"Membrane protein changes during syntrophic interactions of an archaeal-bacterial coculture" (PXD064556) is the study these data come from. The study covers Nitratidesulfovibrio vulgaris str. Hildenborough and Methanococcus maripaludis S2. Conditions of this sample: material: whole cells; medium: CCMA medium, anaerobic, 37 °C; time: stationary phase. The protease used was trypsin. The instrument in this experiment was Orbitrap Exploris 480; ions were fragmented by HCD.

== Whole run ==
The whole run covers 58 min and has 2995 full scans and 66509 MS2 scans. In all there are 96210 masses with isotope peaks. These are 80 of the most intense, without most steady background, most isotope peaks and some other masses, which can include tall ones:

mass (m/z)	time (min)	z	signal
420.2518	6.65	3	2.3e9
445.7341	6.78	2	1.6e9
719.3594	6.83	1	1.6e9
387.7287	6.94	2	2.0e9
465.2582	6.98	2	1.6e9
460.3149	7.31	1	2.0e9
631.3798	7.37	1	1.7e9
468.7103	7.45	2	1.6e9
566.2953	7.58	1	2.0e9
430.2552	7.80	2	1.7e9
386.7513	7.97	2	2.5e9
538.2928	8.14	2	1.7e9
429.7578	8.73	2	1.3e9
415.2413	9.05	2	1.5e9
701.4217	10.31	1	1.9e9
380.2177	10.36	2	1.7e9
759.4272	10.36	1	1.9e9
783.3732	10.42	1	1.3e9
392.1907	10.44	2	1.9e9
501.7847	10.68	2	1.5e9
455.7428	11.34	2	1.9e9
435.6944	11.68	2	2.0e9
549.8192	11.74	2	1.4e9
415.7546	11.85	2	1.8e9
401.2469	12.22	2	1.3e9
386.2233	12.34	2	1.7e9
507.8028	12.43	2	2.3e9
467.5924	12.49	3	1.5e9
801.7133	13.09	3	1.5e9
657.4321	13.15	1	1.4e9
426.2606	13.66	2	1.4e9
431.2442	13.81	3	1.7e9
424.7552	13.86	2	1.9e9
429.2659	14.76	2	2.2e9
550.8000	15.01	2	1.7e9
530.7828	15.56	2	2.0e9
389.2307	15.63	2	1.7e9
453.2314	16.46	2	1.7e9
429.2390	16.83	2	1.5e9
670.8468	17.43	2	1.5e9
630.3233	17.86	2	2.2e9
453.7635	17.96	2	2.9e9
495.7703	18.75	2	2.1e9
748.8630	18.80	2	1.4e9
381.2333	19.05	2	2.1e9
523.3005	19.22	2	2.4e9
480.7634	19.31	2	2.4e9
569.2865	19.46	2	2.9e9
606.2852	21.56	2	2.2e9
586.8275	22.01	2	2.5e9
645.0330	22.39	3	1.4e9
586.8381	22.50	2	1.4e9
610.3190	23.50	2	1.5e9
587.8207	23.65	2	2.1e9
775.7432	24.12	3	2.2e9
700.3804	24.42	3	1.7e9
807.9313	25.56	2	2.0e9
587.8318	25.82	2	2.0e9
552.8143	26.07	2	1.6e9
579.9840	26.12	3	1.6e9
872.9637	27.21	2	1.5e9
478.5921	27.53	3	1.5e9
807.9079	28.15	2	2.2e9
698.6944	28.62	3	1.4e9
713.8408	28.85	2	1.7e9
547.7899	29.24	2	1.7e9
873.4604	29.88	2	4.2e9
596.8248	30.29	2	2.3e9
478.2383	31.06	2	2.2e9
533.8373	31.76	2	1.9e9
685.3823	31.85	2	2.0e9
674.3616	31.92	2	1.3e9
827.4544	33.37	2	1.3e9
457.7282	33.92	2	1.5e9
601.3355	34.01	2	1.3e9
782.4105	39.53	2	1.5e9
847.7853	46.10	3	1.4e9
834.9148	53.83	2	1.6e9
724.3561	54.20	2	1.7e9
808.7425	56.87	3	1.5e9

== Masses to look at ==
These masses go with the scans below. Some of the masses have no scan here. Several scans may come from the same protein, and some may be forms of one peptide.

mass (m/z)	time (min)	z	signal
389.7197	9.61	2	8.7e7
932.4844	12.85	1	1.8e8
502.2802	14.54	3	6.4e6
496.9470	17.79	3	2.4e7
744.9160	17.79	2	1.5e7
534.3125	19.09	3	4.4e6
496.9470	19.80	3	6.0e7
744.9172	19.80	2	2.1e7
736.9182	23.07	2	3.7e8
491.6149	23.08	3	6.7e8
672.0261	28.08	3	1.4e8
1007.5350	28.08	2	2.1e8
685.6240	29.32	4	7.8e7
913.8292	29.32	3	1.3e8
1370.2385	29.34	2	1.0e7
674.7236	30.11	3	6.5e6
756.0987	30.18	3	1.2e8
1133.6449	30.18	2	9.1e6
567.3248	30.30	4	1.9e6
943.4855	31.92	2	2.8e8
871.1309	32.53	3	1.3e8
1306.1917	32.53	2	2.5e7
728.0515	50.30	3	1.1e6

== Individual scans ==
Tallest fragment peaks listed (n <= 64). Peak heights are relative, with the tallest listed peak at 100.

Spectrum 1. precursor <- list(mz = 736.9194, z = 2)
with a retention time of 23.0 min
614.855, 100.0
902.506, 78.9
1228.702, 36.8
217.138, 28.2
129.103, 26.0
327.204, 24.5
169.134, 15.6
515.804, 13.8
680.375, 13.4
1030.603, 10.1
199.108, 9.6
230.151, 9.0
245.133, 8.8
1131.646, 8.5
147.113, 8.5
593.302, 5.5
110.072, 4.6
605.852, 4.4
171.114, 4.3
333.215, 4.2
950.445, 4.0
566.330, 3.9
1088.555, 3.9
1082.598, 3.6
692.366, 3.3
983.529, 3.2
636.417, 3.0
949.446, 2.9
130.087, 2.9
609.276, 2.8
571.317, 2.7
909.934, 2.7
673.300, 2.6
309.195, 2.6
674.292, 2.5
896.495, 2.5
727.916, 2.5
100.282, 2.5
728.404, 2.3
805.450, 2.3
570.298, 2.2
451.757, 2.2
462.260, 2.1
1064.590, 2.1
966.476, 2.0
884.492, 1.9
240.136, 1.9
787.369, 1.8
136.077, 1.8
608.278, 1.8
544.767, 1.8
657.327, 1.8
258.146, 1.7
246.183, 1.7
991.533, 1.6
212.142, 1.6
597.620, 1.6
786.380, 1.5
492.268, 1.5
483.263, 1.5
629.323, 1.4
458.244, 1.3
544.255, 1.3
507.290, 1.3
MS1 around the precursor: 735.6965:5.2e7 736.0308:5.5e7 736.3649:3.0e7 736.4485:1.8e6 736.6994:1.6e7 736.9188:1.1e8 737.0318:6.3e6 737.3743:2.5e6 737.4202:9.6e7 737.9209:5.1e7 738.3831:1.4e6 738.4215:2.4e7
Assignments:
y1: 147.113
y2: 246.183
y3: 333.215
y4: 462.260
y5: 593.302
y6: 692.366
y7: 805.450
y8: 902.506
y8^2: 451.757
y9: 1030.603
y9^2: 515.804
y10: 1131.646
y10^2: 566.330
y11: 1228.702
y11^2: 614.855
y12^2: 680.375
b2: 245.133
y1-H2O: 129.103
y1-NH3: 130.087
y8-H2O: 884.492
y9-NH3^2: 507.290
y11-H2O^2: 605.852
a2: 217.138
parent-H2O^2: 727.916
parent-NH3^2: 728.404
int. PT-CO: 171.114
int. PT: 199.108
int. TK-H2O: 212.142
int. TK: 230.151
int. PTK-H2O: 309.195
int. PTK: 327.204
int. MPTK: 458.244
int. PLVME: 570.298
int. PLVMES: 657.327
Peptide call: LMPTKPLVMESVK, probability 0.99
Protein: Elongation factor 1-alpha (tuf, Q6LXI1, Methanococcus maripaludis)

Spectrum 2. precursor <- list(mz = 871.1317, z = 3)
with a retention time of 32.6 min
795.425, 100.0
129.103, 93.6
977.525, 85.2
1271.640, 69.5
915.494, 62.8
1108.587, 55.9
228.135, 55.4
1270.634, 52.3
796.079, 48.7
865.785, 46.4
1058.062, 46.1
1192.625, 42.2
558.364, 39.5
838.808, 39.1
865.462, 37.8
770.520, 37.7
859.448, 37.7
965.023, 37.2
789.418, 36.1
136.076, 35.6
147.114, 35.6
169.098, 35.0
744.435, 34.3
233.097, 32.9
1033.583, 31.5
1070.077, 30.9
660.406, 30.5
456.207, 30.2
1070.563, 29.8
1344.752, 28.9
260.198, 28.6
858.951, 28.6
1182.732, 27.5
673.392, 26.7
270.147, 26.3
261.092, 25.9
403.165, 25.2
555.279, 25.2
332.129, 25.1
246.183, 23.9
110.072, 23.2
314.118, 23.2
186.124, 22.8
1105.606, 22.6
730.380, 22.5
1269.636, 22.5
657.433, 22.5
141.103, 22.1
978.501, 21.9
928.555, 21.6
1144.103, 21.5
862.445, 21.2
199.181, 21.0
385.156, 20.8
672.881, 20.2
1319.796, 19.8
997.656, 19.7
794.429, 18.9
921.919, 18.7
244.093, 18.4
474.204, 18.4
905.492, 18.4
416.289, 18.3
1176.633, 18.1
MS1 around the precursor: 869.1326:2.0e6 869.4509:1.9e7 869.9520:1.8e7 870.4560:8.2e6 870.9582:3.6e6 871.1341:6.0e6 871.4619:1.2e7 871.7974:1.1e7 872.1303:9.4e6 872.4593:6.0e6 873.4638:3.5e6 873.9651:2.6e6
Assignments:
y1: 147.114
y2: 246.183
y7: 673.392
y8: 744.435
y13: 1344.752
y13^2: 672.881
y15^2: 794.429
y16^2: 858.951
y17^2: 915.494
y18^2: 965.023
y20^2: 1058.062
y21^2: 1108.587
y22^2: 1144.103
y23^2: 1192.625
y23^3: 795.425
b2: 228.135
y1-H2O: 129.103
parent-NH3^3: 865.462
int. AGD: 244.093
int. PAT: 270.147
int. NPDF: 474.204
int. PATGEV: 555.279
y16^2 iso1: 859.448
Peptide call: LNPATGEVLEENPDFLKAGDAAIVK, probability 0.98
Protein: Elongation factor 1-alpha (tuf, Q6LXI1, Methanococcus maripaludis)

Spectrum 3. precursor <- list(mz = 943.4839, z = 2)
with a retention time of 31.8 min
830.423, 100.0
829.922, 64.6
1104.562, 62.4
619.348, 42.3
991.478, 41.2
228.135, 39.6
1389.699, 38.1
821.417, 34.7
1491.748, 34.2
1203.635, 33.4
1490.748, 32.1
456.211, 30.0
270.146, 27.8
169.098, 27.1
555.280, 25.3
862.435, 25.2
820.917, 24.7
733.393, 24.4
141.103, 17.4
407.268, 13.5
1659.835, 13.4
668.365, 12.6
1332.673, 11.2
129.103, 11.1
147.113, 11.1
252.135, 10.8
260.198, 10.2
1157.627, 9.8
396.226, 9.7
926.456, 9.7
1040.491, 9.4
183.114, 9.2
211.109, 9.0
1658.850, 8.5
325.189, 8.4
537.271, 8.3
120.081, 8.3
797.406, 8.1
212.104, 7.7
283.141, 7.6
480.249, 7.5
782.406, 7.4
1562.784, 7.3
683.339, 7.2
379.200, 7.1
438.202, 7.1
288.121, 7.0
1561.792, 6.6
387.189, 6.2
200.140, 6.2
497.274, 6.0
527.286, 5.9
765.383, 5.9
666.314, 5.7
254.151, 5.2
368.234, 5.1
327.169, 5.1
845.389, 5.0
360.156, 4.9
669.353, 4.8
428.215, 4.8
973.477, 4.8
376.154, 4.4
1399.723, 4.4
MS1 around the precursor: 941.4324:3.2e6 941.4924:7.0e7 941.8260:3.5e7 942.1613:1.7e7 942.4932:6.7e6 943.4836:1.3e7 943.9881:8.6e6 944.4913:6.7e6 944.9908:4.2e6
Against scan 2, this peptide measures about 725.42 Da lighter. Shared peaks include that scan's b2 and y1. Moved by the same mass, divided by the ion's charge: scan 2's y23^2 to 829.922 (y15^2 here).
Assignments:
y1: 147.113
y2: 260.198
y3: 407.268
y5: 619.348
y6: 733.393
y7: 862.435
y8: 991.478
y9: 1104.562
y10: 1203.635
y11: 1332.673
y12: 1389.699
y13: 1490.748
y14: 1561.792
y15: 1658.850
y15^2: 829.922
b2: 228.135
b3: 325.189
b4: 396.226
b5: 497.274
b7: 683.339
b8: 782.406
y1-H2O: 129.103
y15-H2O^2: 820.917
b2-NH3: 211.109
b4-NH3: 379.200
b5-NH3: 480.249
b6-NH3: 537.271
b7-NH3: 666.314
b8-NH3: 765.383
a2: 200.140
a4: 368.234
int. PA-CO: 141.103
int. PA: 169.098
int. NP: 212.104
int. PAT-H2O: 252.135
int. PAT: 270.146
int. NPA: 283.141
int. TGE: 288.121
int. PATG: 327.169
int. PDF: 360.156
int. TGEV: 387.189
int. PATGE: 456.211
int. PATGEV: 555.280
immonium F: 120.081
y15-H2O^2 iso1: 821.417
y15^2 iso1: 830.423
y13 iso1: 1491.748
y14 iso1: 1562.784
Peptide call: LNPATGEVLEENPDFLK, probability 0.99
Protein: Elongation factor 1-alpha (tuf, Q6LXI1, Methanococcus maripaludis)

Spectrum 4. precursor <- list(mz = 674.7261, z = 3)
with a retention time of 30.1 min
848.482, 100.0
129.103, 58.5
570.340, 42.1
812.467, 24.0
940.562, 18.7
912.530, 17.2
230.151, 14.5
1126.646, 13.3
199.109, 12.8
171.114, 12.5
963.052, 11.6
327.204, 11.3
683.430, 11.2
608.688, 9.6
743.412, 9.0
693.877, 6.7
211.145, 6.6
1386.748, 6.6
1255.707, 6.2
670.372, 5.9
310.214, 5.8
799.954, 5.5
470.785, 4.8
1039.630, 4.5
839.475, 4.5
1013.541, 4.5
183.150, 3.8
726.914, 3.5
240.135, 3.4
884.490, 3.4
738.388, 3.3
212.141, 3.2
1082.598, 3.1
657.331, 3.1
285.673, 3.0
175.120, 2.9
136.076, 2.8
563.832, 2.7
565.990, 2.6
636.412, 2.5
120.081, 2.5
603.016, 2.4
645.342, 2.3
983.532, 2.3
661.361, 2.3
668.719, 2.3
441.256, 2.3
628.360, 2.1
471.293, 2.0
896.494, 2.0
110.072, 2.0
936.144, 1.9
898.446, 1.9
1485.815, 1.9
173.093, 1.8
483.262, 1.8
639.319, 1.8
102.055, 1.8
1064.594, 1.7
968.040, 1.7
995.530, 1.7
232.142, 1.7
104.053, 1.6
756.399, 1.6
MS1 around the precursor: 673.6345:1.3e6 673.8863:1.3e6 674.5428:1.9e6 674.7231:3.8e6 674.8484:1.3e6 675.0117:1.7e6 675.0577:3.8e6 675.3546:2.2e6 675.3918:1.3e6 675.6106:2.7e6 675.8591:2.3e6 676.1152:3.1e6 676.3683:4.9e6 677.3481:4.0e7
Assignments:
y1: 175.120
y2: 232.142
y5: 570.340
y5^2: 285.673
y6: 683.430
y7: 812.467
y8: 940.562
y8^2: 470.785
y9: 1039.630
y10^2: 563.832
y11: 1255.707
y11^2: 628.360
y12: 1386.748
y12^2: 693.877
y13: 1485.815
y13^2: 743.412
y14^2: 799.954
y15^2: 848.482
y15^3: 565.990
y16^2: 912.530
y16^3: 608.688
y17^2: 963.052
b2: 199.109
b3: 327.204
b6: 636.412
b8: 896.494
b9: 983.532
b10: 1082.598
b12^2: 670.372
b13^2: 726.914
b15^2: 839.475
b9-H2O^2: 483.262
b10-H2O: 1064.594
b12-H2O^2: 661.361
a2: 171.114
parent-H2O^3: 668.719
int. PL-CO: 183.150
int. PL: 211.145
int. TK-H2O: 212.141
int. TK: 230.151
int. PLV: 310.214
int. PLVM: 441.256
int. PLVMES: 657.331
immonium E: 102.055
immonium M: 104.053
Peptide call: PTKPLVMESVKEIPQLGR, probability 0.99
Protein: Elongation factor 1-alpha (tuf, Q6LXI1, Methanococcus maripaludis)

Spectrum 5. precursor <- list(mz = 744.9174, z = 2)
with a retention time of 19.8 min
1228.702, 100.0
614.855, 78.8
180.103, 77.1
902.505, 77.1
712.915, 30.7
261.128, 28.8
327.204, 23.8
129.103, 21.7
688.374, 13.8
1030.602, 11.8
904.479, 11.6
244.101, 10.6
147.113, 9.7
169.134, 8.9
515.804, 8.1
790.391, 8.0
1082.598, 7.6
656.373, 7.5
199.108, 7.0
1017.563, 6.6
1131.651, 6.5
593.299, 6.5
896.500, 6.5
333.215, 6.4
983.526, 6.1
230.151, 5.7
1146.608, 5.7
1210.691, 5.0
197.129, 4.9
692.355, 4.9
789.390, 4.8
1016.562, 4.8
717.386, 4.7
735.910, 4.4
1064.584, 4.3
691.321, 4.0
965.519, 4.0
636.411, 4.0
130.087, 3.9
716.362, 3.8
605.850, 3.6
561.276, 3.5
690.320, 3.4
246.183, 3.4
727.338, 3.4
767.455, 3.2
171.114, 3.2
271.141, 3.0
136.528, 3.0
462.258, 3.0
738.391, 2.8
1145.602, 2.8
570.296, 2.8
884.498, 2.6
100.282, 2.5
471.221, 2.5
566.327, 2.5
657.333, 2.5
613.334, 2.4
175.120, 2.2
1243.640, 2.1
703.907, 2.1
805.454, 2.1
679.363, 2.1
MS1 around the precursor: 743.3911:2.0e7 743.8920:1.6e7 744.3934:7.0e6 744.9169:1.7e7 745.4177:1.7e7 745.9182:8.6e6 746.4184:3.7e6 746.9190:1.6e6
Relative to scan 1, this peptide measures about 16.00 Da heavier. Shared peaks include scan 1's y7, y8, y9, y9^2, y10, y10^2, y11 and y11^2. Moved by the same mass, divided by the ion's charge: scan 1's b2 to 261.128, y12^2 to 688.374.
Assignments:
y1: 147.113
y2: 246.183
y3: 333.215
y4: 462.258
y5: 593.299
y7: 805.454
y8: 902.505
y9: 1030.602
y9^2: 515.804
y10: 1131.651
y10^2: 566.327
y11: 1228.702
y11^2: 614.855
y12^2: 688.374
b2: 261.128
b11: 1243.640
y1-H2O: 129.103
y1-NH3: 130.087
y8-H2O: 884.498
y11-H2O: 1210.691
y11-H2O^2: 605.850
y12-CH4SO^2: 656.373
y12-H2O^2: 679.363
b2-CH4SO: 197.129
b5-NH3: 570.296
parent-CH4SO^2: 712.915
parent-H2O^2: 735.910
int. PT-CO: 171.114
int. PT: 199.108
int. TK: 230.151
int. PTK: 327.204
int. PTKPLV: 636.411
int. PLVMES: 657.333
Peptide call: LM[+15.9949]PTKPLVMESVK, probability 0.99
Protein: Elongation factor 1-alpha (tuf, Q6LXI1, Methanococcus maripaludis)
Further peaks fit a co-eluting peptide: AAAGAEIIVEGNGASR (2+, m/z 743.39): y1 175.120, b4 271.141, b6 471.221, y6 561.276, y7 690.320, y8 789.390

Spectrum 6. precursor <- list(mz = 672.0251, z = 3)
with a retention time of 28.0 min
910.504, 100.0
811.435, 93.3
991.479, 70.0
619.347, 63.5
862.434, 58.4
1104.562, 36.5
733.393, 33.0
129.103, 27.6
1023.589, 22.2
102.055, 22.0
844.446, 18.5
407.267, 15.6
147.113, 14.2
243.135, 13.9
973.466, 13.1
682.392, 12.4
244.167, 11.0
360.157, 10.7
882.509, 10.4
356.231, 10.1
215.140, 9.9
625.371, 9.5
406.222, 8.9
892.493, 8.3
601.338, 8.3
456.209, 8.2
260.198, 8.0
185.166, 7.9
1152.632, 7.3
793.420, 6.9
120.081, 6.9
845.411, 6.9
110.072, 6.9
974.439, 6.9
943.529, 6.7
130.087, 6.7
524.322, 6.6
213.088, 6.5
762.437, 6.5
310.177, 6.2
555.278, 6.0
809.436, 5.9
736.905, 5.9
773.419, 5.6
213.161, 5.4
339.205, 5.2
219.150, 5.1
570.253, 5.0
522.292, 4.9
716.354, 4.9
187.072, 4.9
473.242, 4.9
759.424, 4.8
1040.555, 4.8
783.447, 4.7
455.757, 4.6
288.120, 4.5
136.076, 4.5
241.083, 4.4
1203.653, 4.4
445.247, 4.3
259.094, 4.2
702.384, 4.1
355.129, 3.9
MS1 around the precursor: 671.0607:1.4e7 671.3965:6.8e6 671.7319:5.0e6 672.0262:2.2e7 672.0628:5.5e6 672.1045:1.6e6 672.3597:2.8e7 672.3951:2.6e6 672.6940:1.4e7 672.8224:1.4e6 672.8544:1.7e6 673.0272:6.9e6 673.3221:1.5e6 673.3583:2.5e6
Relative to scan 3, the neutral mass is about 128.10 Da heavier. The peaks in common include scan 3's y1, y2, y3, y5, y6, y7, y8 and y9. Shifted by that mass: that scan's b2 to 356.231 (b3 here), b4 to 524.322 (b5 here), b5 to 625.371 (b6 here), b7 to 811.435 (b8 here), b8 to 910.504 (b9 here).
Assignments:
y1: 147.113
y2: 260.198
y3: 407.267
y4: 522.292
y5: 619.347
y5^2: 310.177
y6: 733.393
y7: 862.434
y8: 991.479
y9: 1104.562
b3: 356.231
b5: 524.322
b6: 625.371
b7: 682.392
b8: 811.435
b8^2: 406.222
b9: 910.504
b9^2: 455.757
b10: 1023.589
b11: 1152.632
y1-H2O: 129.103
y1-NH3: 130.087
y5-H2O: 601.338
y7-NH3: 845.411
y8-H2O: 973.466
b3-NH3: 339.205
b8-H2O: 793.420
b9-H2O: 892.493
a9: 882.509
int. VL-CO: 185.166
int. GE: 187.072
int. PD: 213.088
int. VL: 213.161
int. LE-CO: 215.140
int. EE-H2O: 241.083
int. LE: 243.135
int. EE: 259.094
int. TGE: 288.120
int. PDF: 360.157
int. PATGE: 456.209
int. PDFL: 473.242
int. PATGEV: 555.278
immonium E: 102.055
immonium F: 120.081
Peptide call: KLNPATGEVLEENPDFLK, probability 0.99
Protein: Elongation factor 1-alpha (tuf, Q6LXI1, Methanococcus maripaludis)

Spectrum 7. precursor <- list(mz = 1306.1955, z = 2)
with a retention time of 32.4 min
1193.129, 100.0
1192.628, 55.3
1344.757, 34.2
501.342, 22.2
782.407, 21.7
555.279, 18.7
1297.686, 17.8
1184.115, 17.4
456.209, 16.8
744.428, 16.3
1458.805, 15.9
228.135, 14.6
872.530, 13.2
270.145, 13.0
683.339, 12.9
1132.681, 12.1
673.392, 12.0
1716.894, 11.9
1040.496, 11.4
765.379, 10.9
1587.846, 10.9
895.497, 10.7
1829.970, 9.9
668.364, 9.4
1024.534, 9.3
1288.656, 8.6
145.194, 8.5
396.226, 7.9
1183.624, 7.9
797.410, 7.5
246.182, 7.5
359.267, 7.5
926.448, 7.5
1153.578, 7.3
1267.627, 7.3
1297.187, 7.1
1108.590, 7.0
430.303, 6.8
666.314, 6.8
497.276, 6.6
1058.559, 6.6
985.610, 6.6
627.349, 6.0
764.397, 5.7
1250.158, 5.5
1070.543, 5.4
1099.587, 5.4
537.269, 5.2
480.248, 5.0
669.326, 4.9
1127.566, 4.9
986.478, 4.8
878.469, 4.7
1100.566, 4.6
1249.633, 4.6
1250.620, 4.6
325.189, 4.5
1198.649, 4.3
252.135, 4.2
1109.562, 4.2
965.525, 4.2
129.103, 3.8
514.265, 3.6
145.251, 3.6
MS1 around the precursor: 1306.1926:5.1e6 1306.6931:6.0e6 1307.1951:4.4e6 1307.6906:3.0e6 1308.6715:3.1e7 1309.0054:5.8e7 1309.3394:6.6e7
Same neutral mass as scan 2, at another charge and at about the same time. Recurring here: scan 2's b2, y2, y7, y8, y13, y21^2 and y23^2.
Assignments:
y2: 246.182
y3: 359.267
y4: 430.303
y5: 501.342
y7: 673.392
y8: 744.428
y9: 872.530
y10: 985.610
y11: 1132.681
y13: 1344.757
y14: 1458.805
y15: 1587.846
y16: 1716.894
y17: 1829.970
y21^2: 1108.590
y23^2: 1192.628
b2: 228.135
b3: 325.189
b4: 396.226
b5: 497.276
b7: 683.339
b8: 782.407
b9: 895.497
b10: 1024.534
b11: 1153.578
b12: 1267.627
y1-H2O: 129.103
y23-H2O^2: 1183.624
y23-NH3^2: 1184.115
b5-NH3: 480.248
b6-NH3: 537.269
b7-NH3: 666.314
b8-H2O: 764.397
b8-NH3: 765.379
b9-NH3: 878.469
parent-H2O^2: 1297.187
parent-NH3^2: 1297.686
int. PAT-H2O: 252.135
int. PAT: 270.145
int. PATGE: 456.209
int. PATGEV: 555.279
y23^2 iso1: 1193.129
Peptide call: LNPATGEVLEENPDFLKAGDAAIVK, probability 0.99
Protein: Elongation factor 1-alpha (tuf, Q6LXI1, Methanococcus maripaludis)

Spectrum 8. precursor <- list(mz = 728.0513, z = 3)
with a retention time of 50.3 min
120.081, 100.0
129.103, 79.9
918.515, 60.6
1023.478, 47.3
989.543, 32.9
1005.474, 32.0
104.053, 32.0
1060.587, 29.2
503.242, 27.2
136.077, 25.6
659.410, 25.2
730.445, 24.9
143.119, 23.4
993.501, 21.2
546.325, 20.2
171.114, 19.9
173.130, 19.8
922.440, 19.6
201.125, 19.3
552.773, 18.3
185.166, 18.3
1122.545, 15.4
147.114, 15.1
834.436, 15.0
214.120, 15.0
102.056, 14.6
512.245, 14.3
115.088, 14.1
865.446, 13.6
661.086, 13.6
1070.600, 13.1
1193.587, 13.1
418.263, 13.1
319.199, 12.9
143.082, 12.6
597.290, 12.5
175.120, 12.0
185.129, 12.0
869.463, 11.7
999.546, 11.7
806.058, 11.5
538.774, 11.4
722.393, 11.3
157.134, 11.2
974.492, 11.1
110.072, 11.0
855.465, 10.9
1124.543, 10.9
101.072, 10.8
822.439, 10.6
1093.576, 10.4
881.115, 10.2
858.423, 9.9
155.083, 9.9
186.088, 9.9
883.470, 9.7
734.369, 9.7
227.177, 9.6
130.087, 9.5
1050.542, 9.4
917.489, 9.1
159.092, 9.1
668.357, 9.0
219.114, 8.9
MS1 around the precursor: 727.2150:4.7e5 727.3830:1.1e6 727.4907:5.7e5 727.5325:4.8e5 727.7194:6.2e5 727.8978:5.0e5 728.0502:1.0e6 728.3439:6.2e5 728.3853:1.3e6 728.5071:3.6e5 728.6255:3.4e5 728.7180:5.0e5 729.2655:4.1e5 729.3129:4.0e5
Assignments:
y1: 147.114
y3: 319.199
y4: 418.263
y5: 546.325
y6: 659.410
y7: 730.445
y9: 918.515
y10: 989.543
y11: 1060.587
b2: 219.114
b6: 734.369
b8: 922.440
b9: 1023.478
b9^2: 512.245
b10: 1122.545
b11: 1193.587
b11^2: 597.290
y1-H2O: 129.103
y1-NH3: 130.087
y2-NH3: 201.125
b9-H2O: 1005.474
b9-H2O^2: 503.242
b10-H2O^2: 552.773
b19-NH3^2: 974.492
int. AA-CO: 115.088
int. AA: 143.082
int. VA-CO: 143.119
int. AI-CO: 157.134
int. VA: 171.114
int. AI: 185.129
immonium Q: 101.072
immonium M: 104.053
immonium F: 120.081
Peptide call: FAIRDMGMTVAAGMAIQVTAK, probability 0.99
Protein: Elongation factor 1-alpha (tuf, Q6LXI1, Methanococcus maripaludis)

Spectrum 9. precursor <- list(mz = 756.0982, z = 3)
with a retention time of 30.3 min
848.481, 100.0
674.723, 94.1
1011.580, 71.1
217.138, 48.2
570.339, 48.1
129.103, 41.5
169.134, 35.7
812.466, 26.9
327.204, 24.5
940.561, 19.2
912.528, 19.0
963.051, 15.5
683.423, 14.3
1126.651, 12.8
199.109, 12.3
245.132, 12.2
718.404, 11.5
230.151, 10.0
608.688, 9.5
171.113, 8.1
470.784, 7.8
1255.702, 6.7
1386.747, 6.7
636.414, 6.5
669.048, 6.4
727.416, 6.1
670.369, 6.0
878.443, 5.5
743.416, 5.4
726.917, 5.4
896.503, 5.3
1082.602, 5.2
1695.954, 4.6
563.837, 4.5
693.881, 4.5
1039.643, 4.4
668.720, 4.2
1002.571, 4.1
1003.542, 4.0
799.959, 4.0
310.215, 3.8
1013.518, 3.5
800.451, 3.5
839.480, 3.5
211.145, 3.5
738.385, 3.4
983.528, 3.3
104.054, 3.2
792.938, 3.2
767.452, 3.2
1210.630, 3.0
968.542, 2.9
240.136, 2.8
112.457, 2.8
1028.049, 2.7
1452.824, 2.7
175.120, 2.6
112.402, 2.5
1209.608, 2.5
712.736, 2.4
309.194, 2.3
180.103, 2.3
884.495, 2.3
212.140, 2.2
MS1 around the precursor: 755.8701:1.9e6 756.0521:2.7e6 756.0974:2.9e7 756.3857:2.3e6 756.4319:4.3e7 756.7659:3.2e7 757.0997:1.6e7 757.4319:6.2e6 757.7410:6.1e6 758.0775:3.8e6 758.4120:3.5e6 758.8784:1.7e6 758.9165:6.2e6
Against scan 4, the neutral mass is about 244.12 Da heavier. The peaks in common include that scan's y11, y12, y12^2, y13^2, y14^2, y15^2, y16^2 and y17^2.
Assignments:
y1: 175.120
y5: 570.339
y6: 683.423
y7: 812.466
y8: 940.561
y8^2: 470.784
y10^2: 563.837
y11: 1255.702
y12: 1386.747
y12^2: 693.881
y13^2: 743.416
y14^2: 799.959
y15: 1695.954
y15^2: 848.481
y16^2: 912.528
y17^2: 963.051
y18^3: 674.723
y19^3: 718.404
b2: 245.132
b9: 1011.580
y15-H2O^2: 839.480
y18-H2O^2: 1002.571
b11-NH3: 1210.630
a2: 217.138
int. LG: 171.113
int. PT: 199.109
int. PL: 211.145
int. TK-H2O: 212.140
int. TK: 230.151
int. PTK-H2O: 309.194
int. PLV: 310.215
int. PTK: 327.204
int. PTKPLV: 636.414
immonium M: 104.054
Peptide call: LMPTKPLVMESVKEIPQLGR, probability 0.99
Protein: Elongation factor 1-alpha (tuf, Q6LXI1, Methanococcus maripaludis)

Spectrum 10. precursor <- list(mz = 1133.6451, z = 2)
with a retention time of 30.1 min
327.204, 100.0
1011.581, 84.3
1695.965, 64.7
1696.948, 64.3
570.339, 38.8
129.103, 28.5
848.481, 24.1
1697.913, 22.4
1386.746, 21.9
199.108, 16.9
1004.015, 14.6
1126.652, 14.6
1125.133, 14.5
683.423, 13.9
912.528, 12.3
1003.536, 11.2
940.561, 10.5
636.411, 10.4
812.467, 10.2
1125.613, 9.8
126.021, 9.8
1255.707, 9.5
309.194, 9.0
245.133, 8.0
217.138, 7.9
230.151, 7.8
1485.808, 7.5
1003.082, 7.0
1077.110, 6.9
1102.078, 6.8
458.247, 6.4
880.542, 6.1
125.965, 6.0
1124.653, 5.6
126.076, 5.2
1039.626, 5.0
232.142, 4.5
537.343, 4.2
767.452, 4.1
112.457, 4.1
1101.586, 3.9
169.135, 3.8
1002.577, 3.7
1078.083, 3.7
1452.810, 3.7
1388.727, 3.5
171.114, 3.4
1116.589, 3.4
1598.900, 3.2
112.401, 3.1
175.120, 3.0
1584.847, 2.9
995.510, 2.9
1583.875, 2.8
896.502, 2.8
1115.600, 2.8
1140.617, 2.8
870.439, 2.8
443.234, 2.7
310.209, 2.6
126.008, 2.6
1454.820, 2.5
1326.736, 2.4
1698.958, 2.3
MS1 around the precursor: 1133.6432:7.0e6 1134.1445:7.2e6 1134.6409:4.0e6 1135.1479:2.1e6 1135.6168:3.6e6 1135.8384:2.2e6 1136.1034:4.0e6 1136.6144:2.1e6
The same neutral mass as scan 9, in a different charge state and at about the same time. The peaks in common include that scan's y6, y7, y8, y11, y12, y15, y15^2 and y16^2.
Assignments:
y1: 175.120
y2: 232.142
y5: 570.339
y6: 683.423
y7: 812.467
y8: 940.561
y9: 1039.626
y11: 1255.707
y12: 1386.746
y13: 1485.808
y14: 1598.900
y15: 1695.965
y15^2: 848.481
y16^2: 912.528
y19^2: 1077.110
b2: 245.133
b4: 443.234
b8: 880.542
b9: 1011.581
b10: 1140.617
b13: 1454.820
b14: 1583.875
b15: 1696.948
y18-H2O^2: 1002.577
a2: 217.138
parent-NH3^2: 1125.133
int. LG: 171.114
int. PT: 199.108
int. TK: 230.151
int. PTK-H2O: 309.194
int. PTK: 327.204
int. MPTK: 458.247
int. PTKPL: 537.343
int. PTKPLV: 636.411
y18-H2O^2 iso1: 1003.082
Peptide call: LMPTKPLVMESVKEIPQLGR, probability 0.99
Protein: Elongation factor 1-alpha (tuf, Q6LXI1, Methanococcus maripaludis)

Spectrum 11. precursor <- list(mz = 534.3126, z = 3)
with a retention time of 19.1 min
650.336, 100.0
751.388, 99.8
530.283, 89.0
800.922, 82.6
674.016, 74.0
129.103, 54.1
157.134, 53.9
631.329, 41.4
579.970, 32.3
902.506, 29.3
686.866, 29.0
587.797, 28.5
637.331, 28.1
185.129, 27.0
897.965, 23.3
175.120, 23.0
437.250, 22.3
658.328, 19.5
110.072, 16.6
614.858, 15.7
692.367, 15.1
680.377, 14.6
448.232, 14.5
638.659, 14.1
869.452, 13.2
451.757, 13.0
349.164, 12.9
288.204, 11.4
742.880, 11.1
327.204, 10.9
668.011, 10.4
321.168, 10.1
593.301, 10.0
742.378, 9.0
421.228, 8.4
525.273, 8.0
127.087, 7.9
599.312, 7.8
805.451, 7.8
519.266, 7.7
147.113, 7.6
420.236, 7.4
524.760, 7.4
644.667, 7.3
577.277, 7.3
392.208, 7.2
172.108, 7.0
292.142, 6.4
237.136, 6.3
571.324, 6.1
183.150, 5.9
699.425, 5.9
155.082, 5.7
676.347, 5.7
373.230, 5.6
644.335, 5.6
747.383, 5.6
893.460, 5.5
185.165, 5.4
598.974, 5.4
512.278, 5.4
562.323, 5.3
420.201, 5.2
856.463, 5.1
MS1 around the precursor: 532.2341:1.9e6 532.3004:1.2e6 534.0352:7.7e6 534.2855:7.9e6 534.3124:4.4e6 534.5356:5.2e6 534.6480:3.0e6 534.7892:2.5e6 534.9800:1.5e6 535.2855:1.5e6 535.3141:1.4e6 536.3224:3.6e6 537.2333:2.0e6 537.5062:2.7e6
Compared with scan 1, the neutral mass is about 128.09 Da heavier. Shared peaks include scan 1's y1, y5, y6, y7, y8, y8^2, y11^2 and y12^2. Shifted by that mass: that scan's b2 to 373.230 (b3 here).
Assignments:
y1: 147.113
y5: 593.301
y6: 692.367
y7: 805.451
y8: 902.506
y8^2: 451.757
y11^2: 614.858
y12^2: 680.377
b3: 373.230
b5: 571.324
b6: 699.425
y1-H2O: 129.103
Peptide call: KLMPTKPLVMESVK, probability 0.90
Protein: Elongation factor 1-alpha (tuf, Q6LXI1, Methanococcus maripaludis)

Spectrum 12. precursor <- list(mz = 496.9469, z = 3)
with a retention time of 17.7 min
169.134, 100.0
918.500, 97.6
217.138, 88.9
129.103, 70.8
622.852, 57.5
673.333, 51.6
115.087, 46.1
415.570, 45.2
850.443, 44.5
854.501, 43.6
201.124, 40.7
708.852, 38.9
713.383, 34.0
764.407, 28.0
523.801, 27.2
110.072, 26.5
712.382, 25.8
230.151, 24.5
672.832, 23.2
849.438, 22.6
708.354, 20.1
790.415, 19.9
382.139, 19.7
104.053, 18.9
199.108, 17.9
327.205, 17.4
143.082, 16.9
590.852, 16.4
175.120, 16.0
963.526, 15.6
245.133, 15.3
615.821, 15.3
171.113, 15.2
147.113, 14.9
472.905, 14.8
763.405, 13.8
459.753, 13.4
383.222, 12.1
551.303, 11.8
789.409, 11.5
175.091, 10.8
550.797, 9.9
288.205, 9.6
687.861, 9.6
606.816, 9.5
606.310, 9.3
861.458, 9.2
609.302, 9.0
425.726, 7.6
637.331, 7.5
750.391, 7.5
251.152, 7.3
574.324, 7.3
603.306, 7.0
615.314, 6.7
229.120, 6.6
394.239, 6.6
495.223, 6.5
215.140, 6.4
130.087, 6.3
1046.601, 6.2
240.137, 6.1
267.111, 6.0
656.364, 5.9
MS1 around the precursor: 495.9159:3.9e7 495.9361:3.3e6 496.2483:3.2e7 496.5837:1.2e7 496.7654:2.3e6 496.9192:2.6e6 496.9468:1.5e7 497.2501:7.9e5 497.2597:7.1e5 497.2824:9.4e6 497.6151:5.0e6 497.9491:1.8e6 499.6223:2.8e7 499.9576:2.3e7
Against scan 1, the neutral mass is about 15.99 Da heavier. The peaks in common include scan 1's b2 and y1. Shifted by that mass, divided by the ion's charge: that scan's y8 to 918.500, y8^2 to 459.753, y9 to 1046.601, y9^2 to 523.801, y10^2 to 574.324.
Assignments:
y1: 147.113
y8: 918.500
y8^2: 459.753
y9: 1046.601
y9^2: 523.801
y10^2: 574.324
y10^3: 383.222
y11^2: 622.852
y11^3: 415.570
b2: 245.133
y1-H2O: 129.103
y1-NH3: 130.087
y8-CH4SO: 854.501
y11-CH4SO^2: 590.852
a2: 217.138
int. PTK: 327.205
immonium M: 104.053
Peptide call: LMPTKPLVM[+15.9949]ESVK, probability 0.99
Protein: Elongation factor 1-alpha (tuf, Q6LXI1, Methanococcus maripaludis)

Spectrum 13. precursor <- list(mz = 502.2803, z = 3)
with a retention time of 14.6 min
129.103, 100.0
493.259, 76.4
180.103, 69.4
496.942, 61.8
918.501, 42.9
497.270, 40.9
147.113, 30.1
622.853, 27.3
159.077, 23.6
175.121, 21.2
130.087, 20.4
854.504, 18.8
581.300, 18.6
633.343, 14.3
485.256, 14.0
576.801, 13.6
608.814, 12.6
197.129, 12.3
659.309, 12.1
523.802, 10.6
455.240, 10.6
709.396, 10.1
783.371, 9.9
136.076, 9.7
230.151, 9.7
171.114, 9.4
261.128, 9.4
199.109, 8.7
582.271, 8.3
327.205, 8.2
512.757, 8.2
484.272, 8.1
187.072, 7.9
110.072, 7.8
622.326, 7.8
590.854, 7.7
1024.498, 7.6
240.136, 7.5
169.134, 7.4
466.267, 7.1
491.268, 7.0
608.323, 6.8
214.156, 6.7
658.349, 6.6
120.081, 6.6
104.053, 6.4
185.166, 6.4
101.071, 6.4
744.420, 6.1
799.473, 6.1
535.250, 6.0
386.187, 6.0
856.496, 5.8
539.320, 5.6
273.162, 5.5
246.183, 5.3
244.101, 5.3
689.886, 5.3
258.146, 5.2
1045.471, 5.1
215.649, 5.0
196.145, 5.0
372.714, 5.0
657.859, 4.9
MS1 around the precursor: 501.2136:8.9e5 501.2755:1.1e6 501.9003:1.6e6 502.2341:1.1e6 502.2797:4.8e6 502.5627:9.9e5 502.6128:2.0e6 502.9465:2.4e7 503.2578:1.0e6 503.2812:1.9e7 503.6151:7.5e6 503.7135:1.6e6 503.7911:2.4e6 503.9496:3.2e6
Relative to scan 5, this peptide measures about 16.00 Da heavier. Recurring here: scan 5's b2, y1 and y2. Shifted by that mass, divided by the ion's charge: that scan's y8 to 918.501, y9^2 to 523.802, y11^2 to 622.853.
Assignments:
y1: 147.113
y2: 246.183
y8: 918.501
y9^2: 523.802
y11^2: 622.853
b2: 261.128
y1-H2O: 129.103
y1-NH3: 130.087
y8-CH4SO: 854.504
y11-CH4SO^2: 590.854
b2-CH4SO: 197.129
immonium M: 104.053
Peptide call: LM[+15.9949]PTKPLVM[+15.9949]ESVK, probability 0.90
Protein: Elongation factor 1-alpha (tuf, Q6LXI1, Methanococcus maripaludis)
Further peaks fit a co-eluting peptide: QLLKDAEKDGYVK (3+, m/z 502.95): y4 466.267, y5 581.300, y6 709.396, y9 1024.498

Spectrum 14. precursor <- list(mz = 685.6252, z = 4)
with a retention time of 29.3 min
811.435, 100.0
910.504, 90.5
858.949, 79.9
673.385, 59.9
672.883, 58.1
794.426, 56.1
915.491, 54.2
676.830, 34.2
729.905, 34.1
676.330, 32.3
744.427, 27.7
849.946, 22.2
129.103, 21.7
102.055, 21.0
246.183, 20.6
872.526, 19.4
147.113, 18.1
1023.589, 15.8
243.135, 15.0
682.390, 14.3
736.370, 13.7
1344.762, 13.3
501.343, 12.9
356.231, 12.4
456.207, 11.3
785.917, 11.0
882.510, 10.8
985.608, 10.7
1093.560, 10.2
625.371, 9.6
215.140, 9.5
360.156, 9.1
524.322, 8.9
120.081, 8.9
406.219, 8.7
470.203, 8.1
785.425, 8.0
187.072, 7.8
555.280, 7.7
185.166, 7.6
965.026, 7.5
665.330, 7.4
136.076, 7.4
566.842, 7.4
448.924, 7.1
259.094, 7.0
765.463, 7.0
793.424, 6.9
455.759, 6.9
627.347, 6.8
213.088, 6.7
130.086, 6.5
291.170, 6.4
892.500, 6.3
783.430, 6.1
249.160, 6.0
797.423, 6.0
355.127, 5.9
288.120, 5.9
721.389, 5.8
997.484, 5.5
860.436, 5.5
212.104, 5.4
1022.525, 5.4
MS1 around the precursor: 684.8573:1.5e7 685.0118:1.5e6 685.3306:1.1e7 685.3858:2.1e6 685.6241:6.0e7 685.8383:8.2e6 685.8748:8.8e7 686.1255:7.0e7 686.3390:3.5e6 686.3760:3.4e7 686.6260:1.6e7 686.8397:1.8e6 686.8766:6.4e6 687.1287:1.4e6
Compared with scan 7, the neutral mass is about 128.10 Da heavier. Shared peaks include that scan's y2, y5, y7, y8, y9, y10 and y13. Shifted by that mass: that scan's b2 to 356.231 (b3 here), b4 to 524.322 (b5 here), b5 to 625.371 (b6 here), b7 to 811.435 (b8 here), b8 to 910.504 (b9 here).
Assignments:
y1: 147.113
y2: 246.183
y5: 501.343
y7: 673.385
y8: 744.427
y9: 872.526
y10: 985.608
y11^2: 566.842
y13: 1344.762
y13^2: 672.883
y13^3: 448.924
y14^2: 729.905
y15^2: 794.426
y16^2: 858.949
y17^2: 915.491
y18^2: 965.026
b3: 356.231
b5: 524.322
b6: 625.371
b7: 682.390
b8: 811.435
b8^2: 406.219
b9: 910.504
b9^2: 455.759
b10: 1023.589
y1-H2O: 129.103
y1-NH3: 130.086
y14-NH3^2: 721.389
y15-H2O^2: 785.425
y15-NH3^2: 785.917
y16-H2O^2: 849.946
b8-H2O: 793.424
b9-H2O: 892.500
a9: 882.510
int. GE: 187.072
int. NP: 212.104
int. PD: 213.088
int. LE-CO: 215.140
int. LE: 243.135
int. EE: 259.094
int. TGE: 288.120
int. PDF: 360.156
int. PATGEV: 555.280
immonium E: 102.055
immonium F: 120.081
Peptide call: KLNPATGEVLEENPDFLKAGDAAIVK, probability 0.99
Protein: Elongation factor 1-alpha (tuf, Q6LXI1, Methanococcus maripaludis)
Further peaks fit a co-eluting peptide: QPFGGFAMSGVGSK (2+, m/z 685.34): y3 291.170, y7 665.330, y8 736.370, y11 997.484

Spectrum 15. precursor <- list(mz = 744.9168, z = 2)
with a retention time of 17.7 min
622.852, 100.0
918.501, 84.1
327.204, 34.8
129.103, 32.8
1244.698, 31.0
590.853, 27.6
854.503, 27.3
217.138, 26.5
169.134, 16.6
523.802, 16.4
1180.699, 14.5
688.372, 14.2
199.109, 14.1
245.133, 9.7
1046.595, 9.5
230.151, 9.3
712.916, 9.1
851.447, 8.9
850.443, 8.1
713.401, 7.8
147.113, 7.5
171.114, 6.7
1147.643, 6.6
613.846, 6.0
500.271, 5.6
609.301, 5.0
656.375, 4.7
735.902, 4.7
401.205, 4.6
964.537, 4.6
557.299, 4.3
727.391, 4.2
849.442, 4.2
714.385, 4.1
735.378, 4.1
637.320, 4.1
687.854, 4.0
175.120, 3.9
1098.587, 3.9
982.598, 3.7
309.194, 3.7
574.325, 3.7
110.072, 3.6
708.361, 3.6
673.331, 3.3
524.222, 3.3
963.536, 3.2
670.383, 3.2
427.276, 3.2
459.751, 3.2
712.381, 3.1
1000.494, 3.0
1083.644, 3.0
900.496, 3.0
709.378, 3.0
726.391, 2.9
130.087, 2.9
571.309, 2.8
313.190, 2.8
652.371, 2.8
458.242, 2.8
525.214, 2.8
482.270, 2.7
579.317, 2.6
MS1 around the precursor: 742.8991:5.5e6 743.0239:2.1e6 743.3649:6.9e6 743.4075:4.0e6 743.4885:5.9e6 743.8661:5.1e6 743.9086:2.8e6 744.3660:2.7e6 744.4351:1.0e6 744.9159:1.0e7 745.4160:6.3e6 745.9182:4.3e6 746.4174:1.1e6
Same neutral mass as scan 12, at another charge and at about the same time. The peaks in common include scan 12's b2, y1, y8, y8^2, y9, y9^2, y10^2 and y11^2.
Assignments:
y1: 147.113
y6: 708.361
y8: 918.501
y8^2: 459.751
y9: 1046.595
y9^2: 523.802
y10: 1147.643
y10^2: 574.325
y11: 1244.698
y11^2: 622.852
y12^2: 688.372
b2: 245.133
y1-H2O: 129.103
y1-NH3: 130.087
y8-CH4SO: 854.503
y8-H2O: 900.496
y9-CH4SO: 982.598
y10-CH4SO: 1083.644
y11-CH4SO: 1180.699
y11-CH4SO^2: 590.853
y11-H2O^2: 613.846
y12-CH4SO^2: 656.375
a2: 217.138
parent-CH4SO^2: 712.916
int. PT-CO: 171.114
int. PT: 199.109
int. TK: 230.151
int. PTK-H2O: 309.194
int. PTK: 327.204
int. MPTK: 458.242
Peptide call: LMPTKPLVM[+15.9949]ESVK, probability 0.99
Protein: Elongation factor 1-alpha (tuf, Q6LXI1, Methanococcus maripaludis)

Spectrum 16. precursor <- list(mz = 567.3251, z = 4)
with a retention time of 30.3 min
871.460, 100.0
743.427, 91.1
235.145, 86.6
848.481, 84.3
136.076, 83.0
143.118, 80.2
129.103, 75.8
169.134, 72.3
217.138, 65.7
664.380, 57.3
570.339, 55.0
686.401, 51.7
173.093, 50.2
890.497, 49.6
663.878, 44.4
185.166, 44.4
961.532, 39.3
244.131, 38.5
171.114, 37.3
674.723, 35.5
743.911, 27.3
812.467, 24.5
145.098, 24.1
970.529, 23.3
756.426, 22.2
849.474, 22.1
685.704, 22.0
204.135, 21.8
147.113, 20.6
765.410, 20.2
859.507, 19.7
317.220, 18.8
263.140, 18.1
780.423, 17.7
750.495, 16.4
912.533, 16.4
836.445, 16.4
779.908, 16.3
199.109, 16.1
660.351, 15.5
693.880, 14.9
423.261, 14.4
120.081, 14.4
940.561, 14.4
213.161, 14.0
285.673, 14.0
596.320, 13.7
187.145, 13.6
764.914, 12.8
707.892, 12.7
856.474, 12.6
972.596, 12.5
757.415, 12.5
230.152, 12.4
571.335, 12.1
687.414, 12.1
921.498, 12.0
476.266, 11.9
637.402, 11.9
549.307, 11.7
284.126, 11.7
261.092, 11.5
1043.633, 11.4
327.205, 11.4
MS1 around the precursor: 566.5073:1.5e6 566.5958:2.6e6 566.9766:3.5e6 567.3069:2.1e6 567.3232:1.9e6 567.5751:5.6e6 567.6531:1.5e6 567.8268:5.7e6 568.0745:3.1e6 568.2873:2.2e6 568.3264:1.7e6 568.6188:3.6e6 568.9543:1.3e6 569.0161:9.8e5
Same neutral mass as scan 9, in a different charge state and at about the same time. Shared peaks include that scan's y5, y7, y8, y12^2, y15^2, y16^2 and y18^3.
Assignments:
y5: 570.339
y5^2: 285.673
y7: 812.467
y8: 940.561
y12^2: 693.880
y15^2: 848.481
y16^2: 912.533
y18^3: 674.723
b5: 571.335
b17^2: 961.532
a2: 217.138
Peptide call: LMPTKPLVMESVKEIPQLGR, probability 0.90
Protein: Elongation factor 1-alpha (tuf, Q6LXI1, Methanococcus maripaludis)
Further peaks fit a co-eluting peptide: TAAFGPIAVMR (2+, m/z 567.31): b2 173.093, b3 244.131, y4 476.266, y6 686.401, y7 743.427, y8 890.497

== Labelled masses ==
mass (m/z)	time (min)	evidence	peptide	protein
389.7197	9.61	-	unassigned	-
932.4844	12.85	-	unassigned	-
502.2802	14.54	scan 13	LM[+15.9949]PTKPLVM[+15.9949]ESVK	tuf
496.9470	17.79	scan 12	LMPTKPLVM[+15.9949]ESVK	tuf
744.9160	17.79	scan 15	LMPTKPLVM[+15.9949]ESVK	tuf
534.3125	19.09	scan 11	KLMPTKPLVMESVK	tuf
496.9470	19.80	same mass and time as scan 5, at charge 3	LM[+15.9949]PTKPLVMESVK	tuf
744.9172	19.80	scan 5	LM[+15.9949]PTKPLVMESVK	tuf
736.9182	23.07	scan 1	LMPTKPLVMESVK	tuf
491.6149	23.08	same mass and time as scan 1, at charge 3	LMPTKPLVMESVK	tuf
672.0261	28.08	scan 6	KLNPATGEVLEENPDFLK	tuf
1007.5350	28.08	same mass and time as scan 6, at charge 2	KLNPATGEVLEENPDFLK	tuf
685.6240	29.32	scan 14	KLNPATGEVLEENPDFLKAGDAAIVK	tuf
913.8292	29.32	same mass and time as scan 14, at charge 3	KLNPATGEVLEENPDFLKAGDAAIVK	tuf
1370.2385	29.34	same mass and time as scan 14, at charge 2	KLNPATGEVLEENPDFLKAGDAAIVK	tuf
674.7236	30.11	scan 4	PTKPLVMESVKEIPQLGR	tuf
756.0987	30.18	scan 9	LMPTKPLVMESVKEIPQLGR	tuf
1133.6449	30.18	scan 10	LMPTKPLVMESVKEIPQLGR	tuf
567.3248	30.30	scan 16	LMPTKPLVMESVKEIPQLGR	tuf
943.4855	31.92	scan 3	LNPATGEVLEENPDFLK	tuf
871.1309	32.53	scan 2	LNPATGEVLEENPDFLKAGDAAIVK	tuf
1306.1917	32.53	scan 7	LNPATGEVLEENPDFLKAGDAAIVK	tuf
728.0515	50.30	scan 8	FAIRDMGMTVAAGMAIQVTAK	tuf

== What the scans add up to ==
- Scans 1, 2, 3, 4, 5, 6, 7, 8, 9, 10, 11, 12, 13, 14, 15 and 16: 9 peptides of Elongation factor 1-alpha (tuf, Q6LXI1, Methanococcus maripaludis). These scans cover residues 360-426 of its 428 residues.